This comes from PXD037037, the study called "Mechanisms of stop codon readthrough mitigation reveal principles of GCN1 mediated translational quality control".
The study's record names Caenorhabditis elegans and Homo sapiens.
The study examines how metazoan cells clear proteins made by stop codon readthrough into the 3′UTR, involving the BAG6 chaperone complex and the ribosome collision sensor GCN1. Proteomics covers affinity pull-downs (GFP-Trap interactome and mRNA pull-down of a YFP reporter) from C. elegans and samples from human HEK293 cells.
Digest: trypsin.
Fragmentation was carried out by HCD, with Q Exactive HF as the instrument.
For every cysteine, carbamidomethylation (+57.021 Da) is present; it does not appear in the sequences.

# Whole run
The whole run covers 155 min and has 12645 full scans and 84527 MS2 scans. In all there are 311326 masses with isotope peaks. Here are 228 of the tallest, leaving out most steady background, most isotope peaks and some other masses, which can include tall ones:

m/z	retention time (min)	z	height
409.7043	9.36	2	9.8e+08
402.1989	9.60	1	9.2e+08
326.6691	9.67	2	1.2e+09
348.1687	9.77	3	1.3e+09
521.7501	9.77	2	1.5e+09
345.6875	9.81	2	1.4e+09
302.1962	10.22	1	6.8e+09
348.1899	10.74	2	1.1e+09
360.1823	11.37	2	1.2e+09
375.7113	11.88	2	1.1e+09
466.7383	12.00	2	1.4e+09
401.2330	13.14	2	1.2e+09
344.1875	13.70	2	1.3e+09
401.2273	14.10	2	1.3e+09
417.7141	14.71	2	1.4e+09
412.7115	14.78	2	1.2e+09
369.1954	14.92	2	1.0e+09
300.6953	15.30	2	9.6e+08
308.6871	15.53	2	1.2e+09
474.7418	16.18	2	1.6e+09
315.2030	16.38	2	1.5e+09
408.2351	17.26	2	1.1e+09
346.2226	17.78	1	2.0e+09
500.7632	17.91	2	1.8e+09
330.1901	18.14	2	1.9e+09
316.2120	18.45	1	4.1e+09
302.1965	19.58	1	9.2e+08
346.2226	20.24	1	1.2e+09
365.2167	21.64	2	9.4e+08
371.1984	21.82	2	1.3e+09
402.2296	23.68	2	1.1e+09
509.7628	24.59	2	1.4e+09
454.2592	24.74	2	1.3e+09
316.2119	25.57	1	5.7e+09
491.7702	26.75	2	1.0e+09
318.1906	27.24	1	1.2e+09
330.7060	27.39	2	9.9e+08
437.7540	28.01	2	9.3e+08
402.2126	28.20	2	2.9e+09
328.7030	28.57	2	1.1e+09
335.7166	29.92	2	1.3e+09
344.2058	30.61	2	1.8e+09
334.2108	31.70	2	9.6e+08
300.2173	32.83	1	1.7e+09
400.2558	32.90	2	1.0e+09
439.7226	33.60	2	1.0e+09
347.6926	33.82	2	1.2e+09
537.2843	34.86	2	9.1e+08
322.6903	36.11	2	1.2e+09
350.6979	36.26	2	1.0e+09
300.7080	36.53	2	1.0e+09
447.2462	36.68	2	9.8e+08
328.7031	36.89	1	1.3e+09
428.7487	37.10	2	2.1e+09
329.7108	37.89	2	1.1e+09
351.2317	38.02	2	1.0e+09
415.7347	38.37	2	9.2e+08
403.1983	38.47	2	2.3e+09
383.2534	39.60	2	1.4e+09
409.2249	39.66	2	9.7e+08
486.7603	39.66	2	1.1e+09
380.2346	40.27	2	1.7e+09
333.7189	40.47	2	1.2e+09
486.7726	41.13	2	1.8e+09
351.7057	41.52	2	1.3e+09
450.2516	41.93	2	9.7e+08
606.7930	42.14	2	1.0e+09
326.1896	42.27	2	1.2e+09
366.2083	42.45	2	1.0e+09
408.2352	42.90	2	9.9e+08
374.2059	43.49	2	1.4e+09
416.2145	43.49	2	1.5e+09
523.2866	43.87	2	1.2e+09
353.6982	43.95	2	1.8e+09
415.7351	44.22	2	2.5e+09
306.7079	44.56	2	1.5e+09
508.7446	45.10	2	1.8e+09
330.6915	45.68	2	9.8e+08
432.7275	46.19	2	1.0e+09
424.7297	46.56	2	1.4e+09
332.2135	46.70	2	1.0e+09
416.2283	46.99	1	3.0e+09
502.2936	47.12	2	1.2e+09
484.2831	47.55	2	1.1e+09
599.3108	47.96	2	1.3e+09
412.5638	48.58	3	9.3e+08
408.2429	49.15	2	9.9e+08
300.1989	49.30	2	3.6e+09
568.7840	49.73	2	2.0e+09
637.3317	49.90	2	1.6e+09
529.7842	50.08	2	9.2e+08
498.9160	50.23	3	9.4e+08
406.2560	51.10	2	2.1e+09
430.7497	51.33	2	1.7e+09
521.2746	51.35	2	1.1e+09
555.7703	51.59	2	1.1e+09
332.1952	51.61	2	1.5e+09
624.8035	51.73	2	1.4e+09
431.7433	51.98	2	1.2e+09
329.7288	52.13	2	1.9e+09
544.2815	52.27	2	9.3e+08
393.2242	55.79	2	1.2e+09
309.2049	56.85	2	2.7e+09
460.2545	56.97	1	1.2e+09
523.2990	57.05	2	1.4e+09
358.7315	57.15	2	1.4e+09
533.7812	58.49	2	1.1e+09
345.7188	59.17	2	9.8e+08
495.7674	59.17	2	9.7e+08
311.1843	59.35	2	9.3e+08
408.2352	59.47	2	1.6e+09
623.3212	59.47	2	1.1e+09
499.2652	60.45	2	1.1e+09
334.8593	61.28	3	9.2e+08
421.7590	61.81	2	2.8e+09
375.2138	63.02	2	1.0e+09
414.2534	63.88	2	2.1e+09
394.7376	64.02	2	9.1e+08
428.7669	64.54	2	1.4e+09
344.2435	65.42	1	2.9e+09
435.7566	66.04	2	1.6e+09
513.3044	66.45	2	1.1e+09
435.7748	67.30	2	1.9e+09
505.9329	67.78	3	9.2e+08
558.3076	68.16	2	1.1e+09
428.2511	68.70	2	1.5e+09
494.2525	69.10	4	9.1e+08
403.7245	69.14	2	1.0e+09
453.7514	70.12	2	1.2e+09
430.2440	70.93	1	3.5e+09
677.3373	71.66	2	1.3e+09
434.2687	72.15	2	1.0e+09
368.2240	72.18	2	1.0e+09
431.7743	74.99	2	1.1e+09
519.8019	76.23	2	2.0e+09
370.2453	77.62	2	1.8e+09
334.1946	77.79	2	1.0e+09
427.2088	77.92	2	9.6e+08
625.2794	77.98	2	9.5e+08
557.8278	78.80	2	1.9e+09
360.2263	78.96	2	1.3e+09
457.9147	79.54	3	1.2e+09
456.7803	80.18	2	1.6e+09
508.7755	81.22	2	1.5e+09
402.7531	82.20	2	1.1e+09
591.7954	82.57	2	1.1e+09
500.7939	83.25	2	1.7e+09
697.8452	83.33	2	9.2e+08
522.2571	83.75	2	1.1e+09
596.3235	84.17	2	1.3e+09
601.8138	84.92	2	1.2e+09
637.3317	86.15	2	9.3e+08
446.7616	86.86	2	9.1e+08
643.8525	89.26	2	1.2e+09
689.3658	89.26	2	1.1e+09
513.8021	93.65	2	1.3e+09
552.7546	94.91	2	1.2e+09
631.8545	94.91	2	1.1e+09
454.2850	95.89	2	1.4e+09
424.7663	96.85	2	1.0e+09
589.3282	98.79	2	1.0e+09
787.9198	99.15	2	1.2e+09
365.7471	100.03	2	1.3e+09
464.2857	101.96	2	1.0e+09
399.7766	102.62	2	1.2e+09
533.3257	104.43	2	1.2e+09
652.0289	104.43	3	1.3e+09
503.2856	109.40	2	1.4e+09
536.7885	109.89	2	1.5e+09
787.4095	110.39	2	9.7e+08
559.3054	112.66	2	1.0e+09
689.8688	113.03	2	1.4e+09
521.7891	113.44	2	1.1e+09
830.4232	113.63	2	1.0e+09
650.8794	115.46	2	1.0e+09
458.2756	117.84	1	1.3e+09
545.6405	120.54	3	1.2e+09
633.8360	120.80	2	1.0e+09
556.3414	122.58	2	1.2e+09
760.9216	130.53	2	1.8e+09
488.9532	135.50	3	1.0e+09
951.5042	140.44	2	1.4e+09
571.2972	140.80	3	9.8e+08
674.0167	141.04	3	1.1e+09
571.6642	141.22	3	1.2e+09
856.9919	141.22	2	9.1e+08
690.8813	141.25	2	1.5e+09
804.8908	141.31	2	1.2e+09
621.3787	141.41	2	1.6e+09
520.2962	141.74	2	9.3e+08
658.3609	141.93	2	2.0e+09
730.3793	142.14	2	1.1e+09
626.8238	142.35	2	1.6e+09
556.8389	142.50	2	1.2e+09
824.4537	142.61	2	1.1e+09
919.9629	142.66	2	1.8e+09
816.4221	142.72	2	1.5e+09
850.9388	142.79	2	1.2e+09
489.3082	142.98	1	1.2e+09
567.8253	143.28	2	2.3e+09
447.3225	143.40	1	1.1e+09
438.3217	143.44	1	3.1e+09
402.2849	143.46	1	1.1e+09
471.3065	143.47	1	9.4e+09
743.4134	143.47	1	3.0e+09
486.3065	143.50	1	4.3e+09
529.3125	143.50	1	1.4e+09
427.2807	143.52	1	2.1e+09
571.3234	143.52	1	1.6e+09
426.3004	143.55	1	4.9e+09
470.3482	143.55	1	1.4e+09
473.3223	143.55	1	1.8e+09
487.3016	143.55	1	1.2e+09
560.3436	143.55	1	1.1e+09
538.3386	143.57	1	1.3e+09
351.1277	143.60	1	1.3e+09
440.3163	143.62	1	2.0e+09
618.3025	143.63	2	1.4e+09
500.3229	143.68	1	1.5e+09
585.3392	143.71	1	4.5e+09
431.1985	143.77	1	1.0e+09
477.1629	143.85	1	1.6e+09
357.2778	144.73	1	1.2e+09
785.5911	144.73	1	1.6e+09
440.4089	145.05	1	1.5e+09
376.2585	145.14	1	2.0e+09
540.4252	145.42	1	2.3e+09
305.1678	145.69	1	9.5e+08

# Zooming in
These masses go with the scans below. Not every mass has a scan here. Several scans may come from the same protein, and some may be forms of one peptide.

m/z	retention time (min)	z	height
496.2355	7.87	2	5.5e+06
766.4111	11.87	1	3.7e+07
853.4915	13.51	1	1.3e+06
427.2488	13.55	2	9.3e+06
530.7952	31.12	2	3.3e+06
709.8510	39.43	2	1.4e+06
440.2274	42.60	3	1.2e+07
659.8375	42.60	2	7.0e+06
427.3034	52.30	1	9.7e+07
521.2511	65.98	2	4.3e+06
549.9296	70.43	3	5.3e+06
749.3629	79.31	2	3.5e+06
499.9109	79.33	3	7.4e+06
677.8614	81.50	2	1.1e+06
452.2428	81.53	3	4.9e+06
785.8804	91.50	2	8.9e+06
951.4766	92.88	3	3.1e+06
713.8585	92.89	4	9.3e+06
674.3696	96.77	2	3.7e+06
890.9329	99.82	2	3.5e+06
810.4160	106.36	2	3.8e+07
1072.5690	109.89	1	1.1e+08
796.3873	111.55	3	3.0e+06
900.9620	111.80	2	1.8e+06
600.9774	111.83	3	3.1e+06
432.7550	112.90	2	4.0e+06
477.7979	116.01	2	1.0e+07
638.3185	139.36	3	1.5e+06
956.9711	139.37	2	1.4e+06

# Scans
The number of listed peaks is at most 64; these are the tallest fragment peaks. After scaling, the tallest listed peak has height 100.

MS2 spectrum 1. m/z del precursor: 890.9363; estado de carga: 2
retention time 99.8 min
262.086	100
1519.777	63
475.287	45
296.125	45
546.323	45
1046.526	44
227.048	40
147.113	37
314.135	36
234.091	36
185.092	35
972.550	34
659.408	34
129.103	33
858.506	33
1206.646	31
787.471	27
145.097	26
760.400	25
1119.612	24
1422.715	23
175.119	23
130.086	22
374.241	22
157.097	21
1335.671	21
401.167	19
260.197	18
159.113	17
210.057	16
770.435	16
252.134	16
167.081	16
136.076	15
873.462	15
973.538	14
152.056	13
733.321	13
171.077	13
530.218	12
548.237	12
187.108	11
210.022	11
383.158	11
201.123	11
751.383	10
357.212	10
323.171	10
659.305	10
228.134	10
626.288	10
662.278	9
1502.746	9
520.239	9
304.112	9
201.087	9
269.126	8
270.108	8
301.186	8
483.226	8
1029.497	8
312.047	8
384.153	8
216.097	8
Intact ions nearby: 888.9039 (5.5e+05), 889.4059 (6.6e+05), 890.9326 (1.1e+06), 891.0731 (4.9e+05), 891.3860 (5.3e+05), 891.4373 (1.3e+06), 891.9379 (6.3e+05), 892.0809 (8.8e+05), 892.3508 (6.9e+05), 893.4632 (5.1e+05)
Interpreted peaks: 129.103 = y1-H2O+, 130.086 = y1-NH3+, 147.113 = y1+, 157.097 = internal PS-CO, 167.081 = internal PS-H2O, 185.092 = internal PS, 216.097 = internal TN, 228.134 = internal NL, 234.091 = a2+, 260.197 = y2+, 262.086 = b2+, 296.125 = internal PSE-H2O, 304.112 = internal SES, 314.135 = internal PSE, 357.212 = y3-NH3+, 374.241 = y3+, 401.167 = internal PSES, 475.287 = y4+, 546.323 = y5+, 548.237 = internal PSESF, 659.408 = y6+, 662.278 = internal PSESFN, 751.383 = y14-H2O++, 760.400 = y14++, 770.435 = y7-NH3+, 787.471 = y7+, 858.506 = y8+, 972.550 = y9+, 1119.612 = y10+, 1206.646 = y11+, 1335.671 = y12+, 1422.715 = y13+, 1502.746 = y14-NH3+, 1519.777 = y14+
Sequence: TCPSESFNAQLATNLK
Confidence: firm

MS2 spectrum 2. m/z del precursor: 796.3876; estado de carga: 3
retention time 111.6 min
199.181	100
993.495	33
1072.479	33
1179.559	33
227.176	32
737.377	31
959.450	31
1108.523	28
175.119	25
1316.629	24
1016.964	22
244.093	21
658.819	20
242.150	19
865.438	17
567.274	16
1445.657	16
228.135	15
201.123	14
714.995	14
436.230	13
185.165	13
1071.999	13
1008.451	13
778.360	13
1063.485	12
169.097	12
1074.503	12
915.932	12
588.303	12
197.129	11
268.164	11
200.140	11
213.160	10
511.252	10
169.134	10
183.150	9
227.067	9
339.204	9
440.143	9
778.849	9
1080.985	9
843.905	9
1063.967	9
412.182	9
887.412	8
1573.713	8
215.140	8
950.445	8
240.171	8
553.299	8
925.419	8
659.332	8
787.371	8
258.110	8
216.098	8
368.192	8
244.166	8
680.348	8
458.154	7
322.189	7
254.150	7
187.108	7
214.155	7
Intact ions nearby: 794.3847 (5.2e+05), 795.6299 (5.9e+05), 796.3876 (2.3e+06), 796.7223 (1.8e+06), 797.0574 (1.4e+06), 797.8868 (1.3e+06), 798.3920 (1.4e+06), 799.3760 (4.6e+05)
Interpreted peaks: 175.119 = y1+, 199.181 = a2+, 201.123 = internal SL, 214.155 = internal IQ-CO, 216.098 = internal QD-CO, 227.176 = b2+, 242.150 = internal IQ, 244.093 = internal QD, 258.110 = internal QE, 322.189 = y2+, 436.230 = y3+, 567.274 = y4+, 658.819 = y12++, 680.348 = y5+, 737.377 = y6+, 778.360 = y14-H2O++, 778.849 = y14-NH3++, 787.371 = y14++, 843.905 = y15++, 865.438 = y7+, 887.412 = y16++, 915.932 = y17++, 950.445 = y18-H2O++, 959.450 = y18++, 993.495 = y9+, 1008.451 = y19-NH3++, 1016.964 = y19++, 1071.999 = y20-H2O++, 1072.479 = y20-NH3++, 1080.985 = y20++, 1108.523 = y10+, 1179.559 = y11+, 1316.629 = y12+, 1445.657 = y13+, 1573.713 = y14+
Sequence: LIQDSGSLQEHADGAQGLMNFR
Confidence: firm

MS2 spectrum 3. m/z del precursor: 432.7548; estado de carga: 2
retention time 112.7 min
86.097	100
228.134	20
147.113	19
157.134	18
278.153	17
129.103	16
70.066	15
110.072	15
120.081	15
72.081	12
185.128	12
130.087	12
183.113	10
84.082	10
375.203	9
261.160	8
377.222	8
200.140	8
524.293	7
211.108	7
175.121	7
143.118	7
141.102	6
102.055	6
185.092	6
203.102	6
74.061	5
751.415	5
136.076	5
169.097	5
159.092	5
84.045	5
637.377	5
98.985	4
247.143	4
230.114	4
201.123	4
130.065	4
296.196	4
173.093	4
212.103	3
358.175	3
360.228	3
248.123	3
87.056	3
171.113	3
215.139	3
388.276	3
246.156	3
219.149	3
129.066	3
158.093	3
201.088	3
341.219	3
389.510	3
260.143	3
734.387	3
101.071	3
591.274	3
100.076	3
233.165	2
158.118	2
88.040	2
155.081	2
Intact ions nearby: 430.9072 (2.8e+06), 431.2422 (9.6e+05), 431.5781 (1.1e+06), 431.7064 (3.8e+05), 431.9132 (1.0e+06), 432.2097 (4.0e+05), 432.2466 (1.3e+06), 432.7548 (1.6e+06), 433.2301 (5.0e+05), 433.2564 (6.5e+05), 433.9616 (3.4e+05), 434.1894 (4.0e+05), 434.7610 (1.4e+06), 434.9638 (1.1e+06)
Interpreted peaks: 72.081 = V immonium, 84.082 = K-NH3 immonium, 86.097 = L/I immonium, 87.056 = N immonium, 120.081 = F immonium, 129.103 = y1-H2O+, 130.087 = y1-NH3+, 147.113 = y1+, 200.140 = a2+, 211.108 = b2-NH3+, 219.149 = internal FV-CO, 228.134 = b2+, 233.165 = internal IF-CO, 247.143 = internal FV, 260.143 = y2-H2O+, 261.160 = internal IF, 278.153 = y2+, 341.219 = b3+, 360.228 = internal IFV, 375.203 = internal NIF, 377.222 = y3+, 524.293 = y4+, 637.377 = y5+, 734.387 = y6-NH3+, 751.415 = y6+
Sequence: LNIFVMK
Confidence: firm

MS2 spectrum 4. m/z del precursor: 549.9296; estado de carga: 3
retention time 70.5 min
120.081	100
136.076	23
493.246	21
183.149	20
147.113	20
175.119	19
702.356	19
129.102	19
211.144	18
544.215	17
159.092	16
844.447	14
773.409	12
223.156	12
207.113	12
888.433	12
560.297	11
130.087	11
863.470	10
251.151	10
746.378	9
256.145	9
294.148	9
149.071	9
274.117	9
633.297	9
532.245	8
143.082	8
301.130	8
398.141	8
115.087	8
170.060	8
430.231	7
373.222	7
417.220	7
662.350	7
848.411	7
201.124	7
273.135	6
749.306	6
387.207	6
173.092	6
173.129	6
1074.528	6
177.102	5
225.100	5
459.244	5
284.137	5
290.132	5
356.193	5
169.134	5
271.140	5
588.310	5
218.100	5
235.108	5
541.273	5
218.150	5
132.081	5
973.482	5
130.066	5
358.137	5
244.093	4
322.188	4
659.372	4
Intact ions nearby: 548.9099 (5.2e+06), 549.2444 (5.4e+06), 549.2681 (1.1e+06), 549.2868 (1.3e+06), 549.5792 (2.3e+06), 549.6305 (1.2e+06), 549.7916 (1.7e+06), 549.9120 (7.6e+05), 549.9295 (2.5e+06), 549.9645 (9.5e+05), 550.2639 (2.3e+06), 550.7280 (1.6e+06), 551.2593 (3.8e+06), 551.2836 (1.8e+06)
Interpreted peaks: 120.081 = F immonium, 159.092 = W immonium, 175.119 = y1+, 290.132 = a2+, 322.188 = y2+, 387.207 = y7++, 459.244 = y3+, 560.297 = y4+, 659.372 = y5+, 773.409 = y7+, 844.447 = y8+, 973.482 = y9+, 1074.528 = y10+
Sequence: WMQQTEAGGVTHFR
Confidence: firm

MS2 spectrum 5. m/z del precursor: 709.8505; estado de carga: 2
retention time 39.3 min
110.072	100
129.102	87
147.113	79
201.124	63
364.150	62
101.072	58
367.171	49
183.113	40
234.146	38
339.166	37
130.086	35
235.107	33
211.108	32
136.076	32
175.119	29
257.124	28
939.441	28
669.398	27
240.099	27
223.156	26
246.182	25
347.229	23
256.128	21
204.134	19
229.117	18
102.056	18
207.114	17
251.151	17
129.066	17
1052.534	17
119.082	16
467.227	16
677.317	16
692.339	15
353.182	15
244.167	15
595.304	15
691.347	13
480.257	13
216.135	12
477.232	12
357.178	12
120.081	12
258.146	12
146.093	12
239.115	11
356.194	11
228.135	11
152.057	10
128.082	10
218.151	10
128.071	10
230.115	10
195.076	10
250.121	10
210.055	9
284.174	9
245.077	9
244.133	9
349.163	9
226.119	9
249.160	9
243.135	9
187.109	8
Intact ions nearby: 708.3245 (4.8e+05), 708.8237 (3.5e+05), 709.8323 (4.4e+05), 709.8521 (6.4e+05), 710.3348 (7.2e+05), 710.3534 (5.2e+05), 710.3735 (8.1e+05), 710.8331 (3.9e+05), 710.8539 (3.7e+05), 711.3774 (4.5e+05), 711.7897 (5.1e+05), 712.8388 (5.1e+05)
Interpreted peaks: 101.072 = Q immonium, 110.072 = H immonium, 129.102 = y1-H2O+, 130.086 = y1-NH3+, 136.076 = Y immonium, 147.113 = y1+, 230.115 = b2+, 246.182 = y2+, 349.163 = b3-H2O+, 367.171 = b3+, 480.257 = b4+, 595.304 = y10++, 677.317 = y6+, 939.441 = y8+, 1052.534 = y9+
Sequence: TQHIYVNSDDVK
Confidence: firm

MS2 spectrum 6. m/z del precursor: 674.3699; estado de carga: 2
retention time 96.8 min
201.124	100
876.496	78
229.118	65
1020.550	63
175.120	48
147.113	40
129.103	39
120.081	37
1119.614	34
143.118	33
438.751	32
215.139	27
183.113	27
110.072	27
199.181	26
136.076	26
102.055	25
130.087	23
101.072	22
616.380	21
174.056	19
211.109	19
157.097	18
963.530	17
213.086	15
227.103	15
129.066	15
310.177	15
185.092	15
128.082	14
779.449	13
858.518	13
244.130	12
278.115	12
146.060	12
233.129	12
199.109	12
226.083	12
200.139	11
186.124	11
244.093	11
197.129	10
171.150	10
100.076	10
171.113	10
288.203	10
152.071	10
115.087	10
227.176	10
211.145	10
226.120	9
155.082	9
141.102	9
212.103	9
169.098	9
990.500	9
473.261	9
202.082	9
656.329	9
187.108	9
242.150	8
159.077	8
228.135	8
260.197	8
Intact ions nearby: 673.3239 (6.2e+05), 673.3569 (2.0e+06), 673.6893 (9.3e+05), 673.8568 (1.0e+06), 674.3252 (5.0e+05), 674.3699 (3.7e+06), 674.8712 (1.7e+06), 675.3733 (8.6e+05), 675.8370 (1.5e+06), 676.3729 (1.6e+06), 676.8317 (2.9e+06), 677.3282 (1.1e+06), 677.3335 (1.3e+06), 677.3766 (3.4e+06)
Interpreted peaks: 101.072 = Q immonium, 102.055 = a1+, 129.103 = internal VG-CO, 136.076 = Y immonium, 157.097 = internal VG, 175.120 = y1+, 185.092 = internal SP, 199.181 = internal II-CO, 201.124 = a2+, 211.109 = b2-H2O+, 226.120 = internal VGS-H2O, 227.176 = internal II, 229.118 = b2+, 242.150 = internal QI, 244.130 = internal VGS, 288.203 = y2+, 310.177 = b3-H2O+, 438.751 = y7++, 473.261 = y8-H2O++, 616.380 = y5+, 779.449 = y6+, 876.496 = y7+, 963.530 = y8+, 1020.550 = y9+, 1119.614 = y10+
Sequence: EVVGSPYSQIIR
Confidence: firm

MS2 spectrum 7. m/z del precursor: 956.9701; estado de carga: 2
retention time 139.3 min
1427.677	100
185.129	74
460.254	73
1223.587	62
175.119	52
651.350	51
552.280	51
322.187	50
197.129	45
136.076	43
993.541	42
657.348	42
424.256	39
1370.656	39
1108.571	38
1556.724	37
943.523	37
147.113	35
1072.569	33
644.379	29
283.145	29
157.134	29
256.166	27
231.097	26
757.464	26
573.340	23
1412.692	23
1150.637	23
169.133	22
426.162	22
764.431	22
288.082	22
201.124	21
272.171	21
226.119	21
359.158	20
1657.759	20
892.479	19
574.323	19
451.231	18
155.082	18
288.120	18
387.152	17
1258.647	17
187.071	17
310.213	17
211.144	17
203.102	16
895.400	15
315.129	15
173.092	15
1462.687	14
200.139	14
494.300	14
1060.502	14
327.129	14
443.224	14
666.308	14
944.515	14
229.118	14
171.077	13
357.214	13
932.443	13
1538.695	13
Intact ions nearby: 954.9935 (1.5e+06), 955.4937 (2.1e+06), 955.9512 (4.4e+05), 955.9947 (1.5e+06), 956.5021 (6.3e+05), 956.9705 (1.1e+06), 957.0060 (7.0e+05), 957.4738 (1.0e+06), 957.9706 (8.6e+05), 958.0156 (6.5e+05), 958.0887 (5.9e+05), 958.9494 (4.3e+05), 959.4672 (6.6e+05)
Interpreted peaks: 155.082 = internal AT-H2O, 157.134 = a2+, 173.092 = internal AT, 175.119 = y1+, 185.129 = b2+, 187.071 = internal EG, 201.124 = internal VT, 203.102 = internal TE-CO, 231.097 = internal TE, 256.166 = b3+, 288.120 = internal TEG, 322.187 = y2+, 357.214 = b4+, 359.158 = internal ATEG, 451.231 = y3+, 552.280 = y4+, 651.350 = y5+, 764.431 = y6+, 892.479 = y7+, 993.541 = y8+, 1108.571 = y9+, 1223.587 = y10+, 1370.656 = y11+, 1427.677 = y12+, 1462.687 = b14+, 1538.695 = y13-H2O+, 1556.724 = y13+, 1657.759 = y14+
Sequence: LAATEGFDDTQIVTEFR
Confidence: firm

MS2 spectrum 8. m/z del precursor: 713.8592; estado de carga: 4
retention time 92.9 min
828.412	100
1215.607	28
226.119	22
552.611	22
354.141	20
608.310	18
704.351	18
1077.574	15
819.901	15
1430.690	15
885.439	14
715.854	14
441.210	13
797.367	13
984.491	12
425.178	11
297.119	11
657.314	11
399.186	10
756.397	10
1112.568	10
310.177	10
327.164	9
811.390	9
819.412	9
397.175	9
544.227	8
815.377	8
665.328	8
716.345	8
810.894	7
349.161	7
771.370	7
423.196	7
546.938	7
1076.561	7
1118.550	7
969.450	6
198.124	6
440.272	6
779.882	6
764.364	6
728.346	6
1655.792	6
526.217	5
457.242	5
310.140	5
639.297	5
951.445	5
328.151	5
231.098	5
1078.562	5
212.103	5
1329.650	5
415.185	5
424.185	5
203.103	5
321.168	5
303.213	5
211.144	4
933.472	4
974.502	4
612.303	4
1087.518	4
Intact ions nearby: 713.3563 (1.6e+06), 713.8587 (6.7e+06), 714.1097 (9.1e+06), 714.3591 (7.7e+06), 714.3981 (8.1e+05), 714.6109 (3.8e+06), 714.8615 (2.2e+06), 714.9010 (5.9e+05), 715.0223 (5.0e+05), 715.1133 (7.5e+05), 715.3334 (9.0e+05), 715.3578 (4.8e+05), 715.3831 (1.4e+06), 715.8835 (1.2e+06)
Interpreted peaks: 198.124 = internal PQ-CO, 203.103 = internal TE-CO, 211.144 = internal PI, 212.103 = internal NP, 226.119 = internal PQ, 231.098 = internal TE, 303.213 = y2+, 310.140 = internal PTE-H2O, 327.164 = internal PQT, 328.151 = internal PTE, 440.272 = y3+, 441.210 = internal PQTN, 544.227 = internal PTESE, 552.611 = y14+++, 608.310 = y10++, 665.328 = y11++, 715.854 = y12++, 771.370 = y13-NH3++, 779.882 = y13++, 811.390 = b8-H2O+, 819.412 = y14-H2O++, 819.901 = y14-NH3++, 828.412 = y14++, 933.472 = y16++, 969.450 = b10-H2O+, 974.502 = y7+, 1118.550 = y9+, 1215.607 = y10+, 1329.650 = y11+, 1430.690 = y12+, 1655.792 = y14+
Sequence: ATPTESELASPIPQTNPGSYEELHRK
Confidence: good

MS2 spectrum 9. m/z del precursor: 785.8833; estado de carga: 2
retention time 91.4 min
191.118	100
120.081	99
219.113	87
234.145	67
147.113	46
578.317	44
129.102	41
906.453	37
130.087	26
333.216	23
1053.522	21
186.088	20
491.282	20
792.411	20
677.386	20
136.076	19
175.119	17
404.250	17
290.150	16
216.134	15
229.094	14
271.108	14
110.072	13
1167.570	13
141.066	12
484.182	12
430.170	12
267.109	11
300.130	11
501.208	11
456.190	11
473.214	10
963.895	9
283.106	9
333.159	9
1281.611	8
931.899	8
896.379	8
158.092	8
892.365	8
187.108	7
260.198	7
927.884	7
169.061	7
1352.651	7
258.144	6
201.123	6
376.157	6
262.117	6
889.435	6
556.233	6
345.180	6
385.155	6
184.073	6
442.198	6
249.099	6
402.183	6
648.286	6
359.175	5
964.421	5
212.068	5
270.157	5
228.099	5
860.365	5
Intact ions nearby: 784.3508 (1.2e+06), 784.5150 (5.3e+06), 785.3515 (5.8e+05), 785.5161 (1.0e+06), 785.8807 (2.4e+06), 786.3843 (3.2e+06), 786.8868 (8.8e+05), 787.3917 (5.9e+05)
Interpreted peaks: 120.081 = F immonium, 129.102 = y1-H2O+, 130.087 = y1-NH3+, 147.113 = y1+, 158.092 = internal AN-CO, 186.088 = internal AN, 187.108 = internal VS, 191.118 = a2+, 216.134 = y2-H2O+, 219.113 = b2+, 229.094 = internal NN, 234.145 = y2+, 258.144 = internal SAV, 262.117 = internal NF, 290.150 = b3+, 300.130 = internal ANN, 333.159 = internal FAN, 333.216 = y3+, 345.180 = internal VSSA, 404.250 = y4+, 491.282 = y5+, 501.208 = b5-NH3+, 578.317 = y6+, 648.286 = b6-NH3+, 677.386 = y7+, 792.411 = y8+, 889.435 = y9-NH3+, 906.453 = y9+, 1053.522 = y10+, 1167.570 = y11+, 1281.611 = y12+, 1352.651 = y13+
Sequence: AFANNFNDVSSAVSK
Confidence: firm

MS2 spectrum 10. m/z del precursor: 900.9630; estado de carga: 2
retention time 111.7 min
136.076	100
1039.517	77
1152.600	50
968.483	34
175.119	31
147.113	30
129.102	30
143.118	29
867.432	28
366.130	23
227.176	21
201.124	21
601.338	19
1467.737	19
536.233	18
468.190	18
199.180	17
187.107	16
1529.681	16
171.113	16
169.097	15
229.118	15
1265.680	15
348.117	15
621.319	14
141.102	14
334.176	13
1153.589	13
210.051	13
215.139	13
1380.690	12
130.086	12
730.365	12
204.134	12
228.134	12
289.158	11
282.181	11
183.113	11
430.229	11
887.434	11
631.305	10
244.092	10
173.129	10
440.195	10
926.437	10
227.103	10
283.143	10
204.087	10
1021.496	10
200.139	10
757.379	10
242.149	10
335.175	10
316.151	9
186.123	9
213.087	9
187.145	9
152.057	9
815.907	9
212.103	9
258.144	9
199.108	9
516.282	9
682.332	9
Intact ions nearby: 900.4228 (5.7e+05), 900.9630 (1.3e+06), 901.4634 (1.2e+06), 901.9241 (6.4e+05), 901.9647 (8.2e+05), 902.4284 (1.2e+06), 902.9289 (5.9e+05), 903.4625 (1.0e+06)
Interpreted peaks: 136.076 = Y immonium, 143.118 = a2+, 171.113 = b2+, 199.108 = internal PE-CO, 199.180 = internal II-CO, 201.124 = internal DI-CO, 227.103 = internal PE, 227.176 = internal II, 229.118 = internal DI, 316.151 = internal SDI, 334.176 = b3+, 348.117 = internal YSD-H2O, 366.130 = internal YSD, 536.233 = b5+, 601.338 = y5+, 631.305 = b6-H2O+, 730.365 = y6+, 815.907 = y14++, 867.432 = y7+, 968.483 = y8+, 1021.496 = y9-H2O+, 1039.517 = y9+, 1152.600 = y10+, 1265.680 = y11+, 1380.690 = y12+, 1467.737 = y13+
Sequence: GIYSDIIATHESRPEI
Confidence: firm

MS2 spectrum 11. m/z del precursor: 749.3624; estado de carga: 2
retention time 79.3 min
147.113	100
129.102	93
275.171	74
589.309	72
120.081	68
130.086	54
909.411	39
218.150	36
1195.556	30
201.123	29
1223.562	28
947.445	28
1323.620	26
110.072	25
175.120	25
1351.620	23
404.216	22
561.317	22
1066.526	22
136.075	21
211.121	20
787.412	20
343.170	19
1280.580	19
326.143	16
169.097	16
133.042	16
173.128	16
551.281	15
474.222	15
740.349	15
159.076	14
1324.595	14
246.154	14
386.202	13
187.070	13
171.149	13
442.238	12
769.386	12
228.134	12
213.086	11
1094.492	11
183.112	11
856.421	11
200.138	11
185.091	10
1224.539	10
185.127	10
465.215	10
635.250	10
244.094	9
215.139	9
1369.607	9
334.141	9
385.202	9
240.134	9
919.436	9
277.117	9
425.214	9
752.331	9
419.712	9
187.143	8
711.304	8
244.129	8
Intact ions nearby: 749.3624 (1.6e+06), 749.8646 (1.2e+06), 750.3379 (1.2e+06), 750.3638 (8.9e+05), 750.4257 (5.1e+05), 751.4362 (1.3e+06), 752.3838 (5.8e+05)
Interpreted peaks: 120.081 = F immonium, 129.102 = y1-H2O+, 130.086 = y1-NH3+, 133.042 = C(cam) immonium, 147.113 = y1+, 159.076 = internal EG-CO, 187.070 = internal EG, 200.138 = y2-H2O+, 201.123 = y2-NH3+, 211.121 = b2-NH3+, 218.150 = y2+, 275.171 = y3+, 277.117 = internal FE, 326.143 = b3-NH3+, 334.141 = internal FEG, 343.170 = b3+, 385.202 = b7-H2O++, 386.202 = y4-H2O+, 404.216 = y4+, 425.214 = b4-NH3+, 442.238 = b4+, 465.215 = b8-H2O++, 474.222 = b8++, 551.281 = y5+, 561.317 = a5+, 589.309 = b5+, 635.250 = internal PTCFE, 711.304 = y6+, 740.349 = prec-H2O++, 769.386 = b7-H2O+, 787.412 = b7+, 909.411 = y8+, 947.445 = b8+, 1094.492 = b9+, 1195.556 = a10+, 1223.562 = b10+, 1280.580 = b11+, 1323.620 = a12+, 1351.620 = b12+
Sequence: ARDVFPTCFEGAK
Confidence: firm

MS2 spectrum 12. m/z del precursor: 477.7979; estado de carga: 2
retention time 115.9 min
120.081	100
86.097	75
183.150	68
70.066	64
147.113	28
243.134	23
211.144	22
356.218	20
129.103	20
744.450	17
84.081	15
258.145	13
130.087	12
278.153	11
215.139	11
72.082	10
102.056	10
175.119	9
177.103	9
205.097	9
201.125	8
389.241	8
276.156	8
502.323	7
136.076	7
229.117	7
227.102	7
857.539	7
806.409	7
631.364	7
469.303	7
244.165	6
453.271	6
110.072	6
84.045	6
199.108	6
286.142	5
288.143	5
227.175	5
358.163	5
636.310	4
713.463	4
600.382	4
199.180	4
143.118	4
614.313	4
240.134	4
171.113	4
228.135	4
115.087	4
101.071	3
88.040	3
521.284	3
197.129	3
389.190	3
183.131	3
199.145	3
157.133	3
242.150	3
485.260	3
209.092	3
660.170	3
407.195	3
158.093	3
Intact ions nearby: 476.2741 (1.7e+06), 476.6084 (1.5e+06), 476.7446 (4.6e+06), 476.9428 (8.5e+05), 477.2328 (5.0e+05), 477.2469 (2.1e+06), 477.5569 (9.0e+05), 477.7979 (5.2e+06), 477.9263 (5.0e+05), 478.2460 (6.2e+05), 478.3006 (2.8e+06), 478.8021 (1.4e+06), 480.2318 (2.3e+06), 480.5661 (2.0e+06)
Interpreted peaks: 70.066 = P immonium, 84.045 = E-H2O immonium, 84.081 = K-NH3 immonium, 86.097 = L/I immonium, 102.056 = E immonium, 129.103 = y1-H2O+, 130.087 = y1-NH3+, 147.113 = y1+, 183.150 = a2+, 199.180 = internal II-CO, 211.144 = b2+, 215.139 = internal IE-CO, 227.175 = internal II, 243.134 = internal IE, 258.145 = y2-H2O+, 276.156 = y2+, 356.218 = internal IIE, 389.241 = y3+, 453.271 = b4+, 469.303 = internal IIEL, 485.260 = internal ELLE, 502.323 = y4+, 631.364 = y5+, 744.450 = y6+, 857.539 = y7+
Sequence: PIIELLEK
Confidence: firm

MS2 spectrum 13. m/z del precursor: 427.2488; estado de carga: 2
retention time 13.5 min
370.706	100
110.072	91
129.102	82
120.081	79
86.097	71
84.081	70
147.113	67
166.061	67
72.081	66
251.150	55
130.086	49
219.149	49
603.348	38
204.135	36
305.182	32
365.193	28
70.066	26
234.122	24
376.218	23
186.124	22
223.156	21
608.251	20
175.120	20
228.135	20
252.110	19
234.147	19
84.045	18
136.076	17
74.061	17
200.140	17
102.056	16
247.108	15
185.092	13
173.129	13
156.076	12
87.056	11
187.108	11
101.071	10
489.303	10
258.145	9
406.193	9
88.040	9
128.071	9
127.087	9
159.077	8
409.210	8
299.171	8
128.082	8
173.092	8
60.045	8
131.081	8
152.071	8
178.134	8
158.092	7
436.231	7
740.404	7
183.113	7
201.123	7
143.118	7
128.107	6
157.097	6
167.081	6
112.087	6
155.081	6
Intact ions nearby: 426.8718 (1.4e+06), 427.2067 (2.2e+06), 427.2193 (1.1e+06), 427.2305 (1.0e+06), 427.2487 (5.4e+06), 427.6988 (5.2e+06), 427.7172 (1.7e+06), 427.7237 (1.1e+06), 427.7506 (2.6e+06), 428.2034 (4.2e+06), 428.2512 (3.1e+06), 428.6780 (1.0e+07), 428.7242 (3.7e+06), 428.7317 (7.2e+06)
Interpreted peaks: 74.061 = T immonium, 84.081 = K-NH3 immonium, 86.097 = L/I immonium, 87.056 = N immonium, 110.072 = H immonium, 129.102 = y1-H2O+, 130.086 = y1-NH3+, 131.081 = internal TG-CO, 147.113 = y1+, 155.081 = internal AT-H2O, 159.077 = internal TG, 173.092 = internal AT, 186.124 = y2-H2O+, 187.108 = y2-NH3+, 200.140 = internal NI-CO, 204.135 = y2+, 223.156 = a2+, 228.135 = internal NI, 251.150 = b2+, 252.110 = internal HN, 299.171 = internal NIA, 305.182 = y3+, 365.193 = b3+, 370.706 = y7++, 376.218 = y4+, 436.231 = internal HNIA, 489.303 = y5+, 603.348 = y6+, 740.404 = y7+
Sequence: IHNIATGK
Confidence: firm

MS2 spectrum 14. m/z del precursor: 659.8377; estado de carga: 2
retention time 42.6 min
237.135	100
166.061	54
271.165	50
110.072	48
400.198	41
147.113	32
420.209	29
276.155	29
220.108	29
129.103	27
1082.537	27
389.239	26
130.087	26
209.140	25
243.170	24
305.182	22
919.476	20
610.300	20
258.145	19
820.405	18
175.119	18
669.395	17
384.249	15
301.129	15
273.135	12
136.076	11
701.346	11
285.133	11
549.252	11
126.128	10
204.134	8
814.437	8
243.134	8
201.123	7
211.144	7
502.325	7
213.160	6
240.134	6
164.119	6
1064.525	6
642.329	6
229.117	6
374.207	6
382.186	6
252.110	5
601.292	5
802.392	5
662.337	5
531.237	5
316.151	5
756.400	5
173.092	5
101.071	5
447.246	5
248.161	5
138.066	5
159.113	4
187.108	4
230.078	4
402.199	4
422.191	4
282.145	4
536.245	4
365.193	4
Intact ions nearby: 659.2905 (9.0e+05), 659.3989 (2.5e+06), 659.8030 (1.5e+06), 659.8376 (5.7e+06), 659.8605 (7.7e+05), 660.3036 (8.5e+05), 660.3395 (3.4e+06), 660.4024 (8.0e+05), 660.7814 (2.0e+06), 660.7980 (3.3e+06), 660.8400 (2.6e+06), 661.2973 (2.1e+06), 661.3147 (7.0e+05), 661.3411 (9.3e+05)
Interpreted peaks: 110.072 = H immonium, 129.103 = y1-H2O+, 130.087 = y1-NH3+, 136.076 = Y immonium, 147.113 = y1+, 209.140 = a2+, 237.135 = b2+, 240.134 = internal VGT-H2O, 243.134 = internal LE, 248.161 = y2+, 258.145 = internal VGT, 273.135 = internal HY-CO, 301.129 = internal HY, 305.182 = y3+, 382.186 = b3-H2O+, 400.198 = b3+, 402.199 = y4-H2O+, 420.209 = y4+, 531.237 = y5-H2O+, 549.252 = y5+, 601.292 = y11-H2O++, 610.300 = y11++, 662.337 = y6+, 802.392 = y8-H2O+, 820.405 = y8+, 919.476 = y9+, 1064.525 = y10-H2O+, 1082.537 = y10+
Sequence: VHYVGTLEN(+0.98)GTK
Confidence: firm

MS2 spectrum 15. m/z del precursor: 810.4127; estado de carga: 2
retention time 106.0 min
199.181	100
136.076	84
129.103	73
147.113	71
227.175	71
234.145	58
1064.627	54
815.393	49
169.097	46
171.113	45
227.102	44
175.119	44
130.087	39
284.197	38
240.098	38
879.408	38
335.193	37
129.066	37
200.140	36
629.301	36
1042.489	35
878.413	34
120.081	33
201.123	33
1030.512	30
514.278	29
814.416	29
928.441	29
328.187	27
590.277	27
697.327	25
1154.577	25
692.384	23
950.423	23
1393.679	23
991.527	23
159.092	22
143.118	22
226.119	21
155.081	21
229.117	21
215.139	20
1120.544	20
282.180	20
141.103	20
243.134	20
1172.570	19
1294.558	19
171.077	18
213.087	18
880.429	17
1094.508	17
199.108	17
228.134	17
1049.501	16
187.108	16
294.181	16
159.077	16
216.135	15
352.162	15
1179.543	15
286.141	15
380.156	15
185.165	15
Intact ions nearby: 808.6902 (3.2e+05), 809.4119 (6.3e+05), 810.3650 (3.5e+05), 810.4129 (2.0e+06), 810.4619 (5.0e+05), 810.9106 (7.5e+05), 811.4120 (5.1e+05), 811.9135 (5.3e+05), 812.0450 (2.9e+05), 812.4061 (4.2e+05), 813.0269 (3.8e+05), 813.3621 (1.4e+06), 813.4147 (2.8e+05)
Interpreted peaks: 129.103 = y1-H2O+, 130.087 = y1-NH3+, 136.076 = Y immonium, 147.113 = y1+, 199.181 = a2+, 216.135 = y2-H2O+, 227.175 = b2+, 234.145 = y2+, 328.187 = internal IVD, 335.193 = y3+, 352.162 = internal VDH, 590.277 = y10++, 629.301 = y5+, 692.384 = b6+, 697.327 = y12++, 928.441 = y8+, 991.527 = b9+, 1042.489 = y9+, 1154.577 = b10+, 1179.543 = y10+, 1294.558 = y11+
Sequence: LIVDHNIADYMTSK
Confidence: firm

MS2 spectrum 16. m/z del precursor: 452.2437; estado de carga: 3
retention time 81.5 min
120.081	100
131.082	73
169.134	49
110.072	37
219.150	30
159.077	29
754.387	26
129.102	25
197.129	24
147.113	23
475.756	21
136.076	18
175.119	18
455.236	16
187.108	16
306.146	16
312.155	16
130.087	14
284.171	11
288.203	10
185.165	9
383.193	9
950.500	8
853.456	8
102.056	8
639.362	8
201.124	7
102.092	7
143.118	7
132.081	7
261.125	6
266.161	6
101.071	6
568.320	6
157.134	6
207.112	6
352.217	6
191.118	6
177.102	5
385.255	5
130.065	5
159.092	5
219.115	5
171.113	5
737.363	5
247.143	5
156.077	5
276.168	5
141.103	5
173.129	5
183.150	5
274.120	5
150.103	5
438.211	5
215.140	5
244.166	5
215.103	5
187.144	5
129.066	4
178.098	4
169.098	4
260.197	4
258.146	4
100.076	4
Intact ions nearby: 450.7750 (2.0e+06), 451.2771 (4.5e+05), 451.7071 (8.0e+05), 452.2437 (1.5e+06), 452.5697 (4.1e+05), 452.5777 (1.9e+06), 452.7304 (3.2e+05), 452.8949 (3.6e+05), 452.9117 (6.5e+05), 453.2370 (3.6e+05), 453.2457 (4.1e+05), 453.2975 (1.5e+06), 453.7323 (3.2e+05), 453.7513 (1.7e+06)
Interpreted peaks: 110.072 = H immonium, 120.081 = F immonium, 129.102 = y1-H2O+, 130.087 = y1-NH3+, 131.082 = a2+, 143.118 = internal IG-CO, 147.113 = y1+, 159.077 = b2+, 169.134 = internal VP-CO, 171.113 = internal IG, 187.108 = internal VD-CO, 191.118 = internal AF-CO, 197.129 = internal VP, 215.103 = internal VD, 219.115 = internal AF, 219.150 = internal FV-CO, 247.143 = internal FV, 266.161 = y2-H2O+, 284.171 = y2+, 306.146 = b3+, 312.155 = internal PVD, 383.193 = internal PVDA, 438.211 = y4-NH3+, 455.236 = y4+, 475.756 = y9++, 568.320 = y5+, 639.362 = y6+, 737.363 = y7-NH3+, 754.387 = y7+, 853.456 = y8+, 950.500 = y9+
Sequence: SAFVPVDAIGNHK
Confidence: firm

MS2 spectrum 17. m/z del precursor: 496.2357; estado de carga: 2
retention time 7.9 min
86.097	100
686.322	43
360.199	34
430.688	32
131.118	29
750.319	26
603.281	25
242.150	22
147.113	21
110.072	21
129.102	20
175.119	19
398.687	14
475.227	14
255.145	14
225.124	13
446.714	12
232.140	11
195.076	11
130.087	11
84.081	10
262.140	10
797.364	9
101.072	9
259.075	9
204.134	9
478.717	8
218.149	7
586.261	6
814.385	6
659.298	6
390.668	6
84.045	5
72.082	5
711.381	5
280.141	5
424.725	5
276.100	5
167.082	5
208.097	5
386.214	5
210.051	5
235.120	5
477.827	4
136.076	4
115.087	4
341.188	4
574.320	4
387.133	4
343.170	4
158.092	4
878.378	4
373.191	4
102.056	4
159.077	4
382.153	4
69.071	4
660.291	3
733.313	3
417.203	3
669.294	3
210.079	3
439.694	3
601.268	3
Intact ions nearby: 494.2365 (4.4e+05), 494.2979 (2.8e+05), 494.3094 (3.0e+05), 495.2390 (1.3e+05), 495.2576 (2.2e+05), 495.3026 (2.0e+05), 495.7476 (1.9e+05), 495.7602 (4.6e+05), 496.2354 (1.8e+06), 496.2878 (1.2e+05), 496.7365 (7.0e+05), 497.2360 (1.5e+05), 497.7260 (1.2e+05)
Interpreted peaks: 84.045 = Q-NH3 immonium, 86.097 = L/I immonium, 101.072 = Q immonium, 158.092 = y1-NH3+, 175.119 = y1+, 225.124 = b2-NH3+, 232.140 = y2+, 242.150 = b2+, 276.100 = internal QM(+15.99), 343.170 = y3-NH3+, 360.199 = y3+, 430.688 = y7-H2O++, 439.694 = y7++, 475.227 = y4+, 586.261 = y5-NH3+, 603.281 = y5+, 686.322 = y6-CH4SO+, 750.319 = y6+, 814.385 = y7-CH4SO+, 878.378 = y7+
Sequence: IQM(+15.99)QDQGR
Confidence: firm

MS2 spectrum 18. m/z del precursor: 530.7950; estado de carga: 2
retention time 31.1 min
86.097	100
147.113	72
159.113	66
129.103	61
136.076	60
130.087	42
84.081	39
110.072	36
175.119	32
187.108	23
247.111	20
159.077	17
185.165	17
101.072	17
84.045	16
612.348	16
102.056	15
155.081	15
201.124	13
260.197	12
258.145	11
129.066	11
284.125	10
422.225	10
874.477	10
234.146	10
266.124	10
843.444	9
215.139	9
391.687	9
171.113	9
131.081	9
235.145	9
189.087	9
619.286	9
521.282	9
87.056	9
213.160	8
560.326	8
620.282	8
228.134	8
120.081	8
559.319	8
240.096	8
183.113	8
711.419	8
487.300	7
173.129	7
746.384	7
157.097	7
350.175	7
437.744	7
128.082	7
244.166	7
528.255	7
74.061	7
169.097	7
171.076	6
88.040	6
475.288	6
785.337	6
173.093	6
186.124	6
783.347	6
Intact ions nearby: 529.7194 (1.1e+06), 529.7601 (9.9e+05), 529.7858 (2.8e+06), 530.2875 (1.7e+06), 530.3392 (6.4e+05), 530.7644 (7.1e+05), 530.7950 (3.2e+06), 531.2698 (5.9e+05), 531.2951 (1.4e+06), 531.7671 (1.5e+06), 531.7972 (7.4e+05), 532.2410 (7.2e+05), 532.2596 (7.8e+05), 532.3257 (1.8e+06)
Interpreted peaks: 84.045 = Q-NH3 immonium, 84.081 = K-NH3 immonium, 86.097 = L/I immonium, 101.072 = Q immonium, 110.072 = H immonium, 129.103 = y1-H2O+, 130.087 = y1-NH3+, 136.076 = Y immonium, 147.113 = y1+, 159.113 = a2+, 169.097 = b2-H2O+, 173.129 = internal LS-CO, 183.113 = internal LS-H2O, 187.108 = b2+, 201.124 = internal LS, 234.146 = y2+, 266.124 = internal HQ, 350.175 = b3+, 437.744 = y7++, 475.288 = y4+, 528.255 = internal YVHQ, 612.348 = y5+, 711.419 = y6+, 874.477 = y7+
Sequence: SVYVHQLSK
Confidence: firm

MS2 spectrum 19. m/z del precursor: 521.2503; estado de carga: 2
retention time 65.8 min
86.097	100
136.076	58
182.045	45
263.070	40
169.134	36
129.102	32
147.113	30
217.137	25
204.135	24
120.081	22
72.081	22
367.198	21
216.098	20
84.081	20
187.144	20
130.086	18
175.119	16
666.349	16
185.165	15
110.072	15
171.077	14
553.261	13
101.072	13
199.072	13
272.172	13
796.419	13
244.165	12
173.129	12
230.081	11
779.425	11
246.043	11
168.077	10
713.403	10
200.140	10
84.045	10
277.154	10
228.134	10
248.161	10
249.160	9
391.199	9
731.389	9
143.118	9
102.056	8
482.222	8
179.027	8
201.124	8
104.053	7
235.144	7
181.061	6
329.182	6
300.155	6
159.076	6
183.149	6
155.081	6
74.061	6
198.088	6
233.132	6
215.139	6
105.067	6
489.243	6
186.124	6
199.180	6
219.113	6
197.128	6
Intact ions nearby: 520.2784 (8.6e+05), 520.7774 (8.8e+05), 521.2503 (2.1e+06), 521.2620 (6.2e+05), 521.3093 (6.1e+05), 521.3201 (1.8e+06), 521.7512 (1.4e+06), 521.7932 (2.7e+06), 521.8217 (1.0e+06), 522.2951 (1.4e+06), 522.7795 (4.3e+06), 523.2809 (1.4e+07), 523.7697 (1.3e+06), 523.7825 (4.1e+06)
Interpreted peaks: 84.081 = K-NH3 immonium, 86.097 = L/I immonium, 104.053 = M immonium, 129.102 = y1-H2O+, 130.086 = y1-NH3+, 136.076 = Y immonium, 147.113 = y1+, 186.124 = y2-H2O+, 199.072 = b2-CH4SO+, 204.135 = y2+, 263.070 = b2+, 300.155 = internal LAD, 367.198 = y3+, 482.222 = y4+, 489.243 = b4+, 553.261 = y5+, 666.349 = y6+, 779.425 = y7+
Sequence: DM(+15.99)ILADYGK
Confidence: firm

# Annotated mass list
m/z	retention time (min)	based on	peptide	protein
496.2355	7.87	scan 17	IQM(+15.99)QDQGR	slc-25a18.1
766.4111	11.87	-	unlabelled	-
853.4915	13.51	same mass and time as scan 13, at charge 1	IHNIATGK	Y48B6A.1
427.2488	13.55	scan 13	IHNIATGK	Y48B6A.1
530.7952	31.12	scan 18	SVYVHQLSK	Y48B6A.1
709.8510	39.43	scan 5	TQHIYVNSDDVK	prp-8
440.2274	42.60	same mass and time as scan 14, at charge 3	VHYVGTLEN(+0.98)GTK	fkb-6
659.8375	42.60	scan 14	VHYVGTLEN(+0.98)GTK	fkb-6
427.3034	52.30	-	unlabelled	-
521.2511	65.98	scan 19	DM(+15.99)ILADYGK	prp-8
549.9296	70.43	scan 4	WMQQTEAGGVTHFR	prp-8
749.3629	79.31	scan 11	ARDVFPTCFEGAK	tomm-40
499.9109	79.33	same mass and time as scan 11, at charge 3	ARDVFPTCFEGAK	tomm-40
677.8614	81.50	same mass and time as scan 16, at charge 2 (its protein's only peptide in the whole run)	SAFVPVDAIGNHK	DNA-binding protein (G5EF90) (rests on one peptide)
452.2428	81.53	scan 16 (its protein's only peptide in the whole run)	SAFVPVDAIGNHK	DNA-binding protein (G5EF90) (rests on one peptide)
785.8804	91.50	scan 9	AFANNFNDVSSAVSK	Domain of unknown function WSN domain-containing protein (O76623)
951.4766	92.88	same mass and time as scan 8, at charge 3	ATPTESELASPIPQTNPGSYEELHRK	tomm-40
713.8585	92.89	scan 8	ATPTESELASPIPQTNPGSYEELHRK	tomm-40
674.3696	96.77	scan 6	EVVGSPYSQIIR	Domain of unknown function WSN domain-containing protein (O76623)
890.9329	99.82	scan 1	TCPSESFNAQLATNLK	Domain of unknown function WSN domain-containing protein (O76623)
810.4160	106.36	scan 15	LIVDHNIADYMTSK	prp-8
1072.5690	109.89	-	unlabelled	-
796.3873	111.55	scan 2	LIQDSGSLQEHADGAQGLMNFR	Domain of unknown function WSN domain-containing protein (O76623)
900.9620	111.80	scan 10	GIYSDIIATHESRPEI	CHK kinase-like domain-containing protein (Q20584)
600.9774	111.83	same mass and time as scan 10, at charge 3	GIYSDIIATHESRPEI	CHK kinase-like domain-containing protein (Q20584)
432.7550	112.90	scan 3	LNIFVMK	Domain of unknown function WSN domain-containing protein (O76623)
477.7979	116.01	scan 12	PIIELLEK	Domain of unknown function WSN domain-containing protein (O76623)
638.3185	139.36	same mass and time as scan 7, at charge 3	LAATEGFDDTQIVTEFR	Domain of unknown function WSN domain-containing protein (O76623)
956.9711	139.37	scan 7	LAATEGFDDTQIVTEFR	Domain of unknown function WSN domain-containing protein (O76623)

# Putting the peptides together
- Scans 1, 2, 3, 6, 7, 9 and 12: 7 peptides of Domain of unknown function WSN domain-containing protein (CELE_Y57G7A.6, O76623). These scans cover residues 222-229, 275-293, 388-403, 459-480, 522-536 and 680-696 of its 891 residues.
- Scans 4, 5, 15 and 19: 4 peptides of Pre-mRNA-splicing factor 8 homolog (prp-8, P34369). These scans cover residues 991-1004, 1334-1347, 1978-1986 and 2080-2091 of its 2329 residues.
- Scans 8 and 11: 2 peptides of Mitochondrial import receptor subunit TOM40 homolog (tomm-40, Q18090). These scans cover residues 2-40 of its 301 residues.
- Scans 13 and 18: 2 peptides of Ribosome biogenesis protein BOP1 homolog (Y48B6A.1, Q9U2A9). These scans cover residues 130-137 and 486-494 of its 674 residues.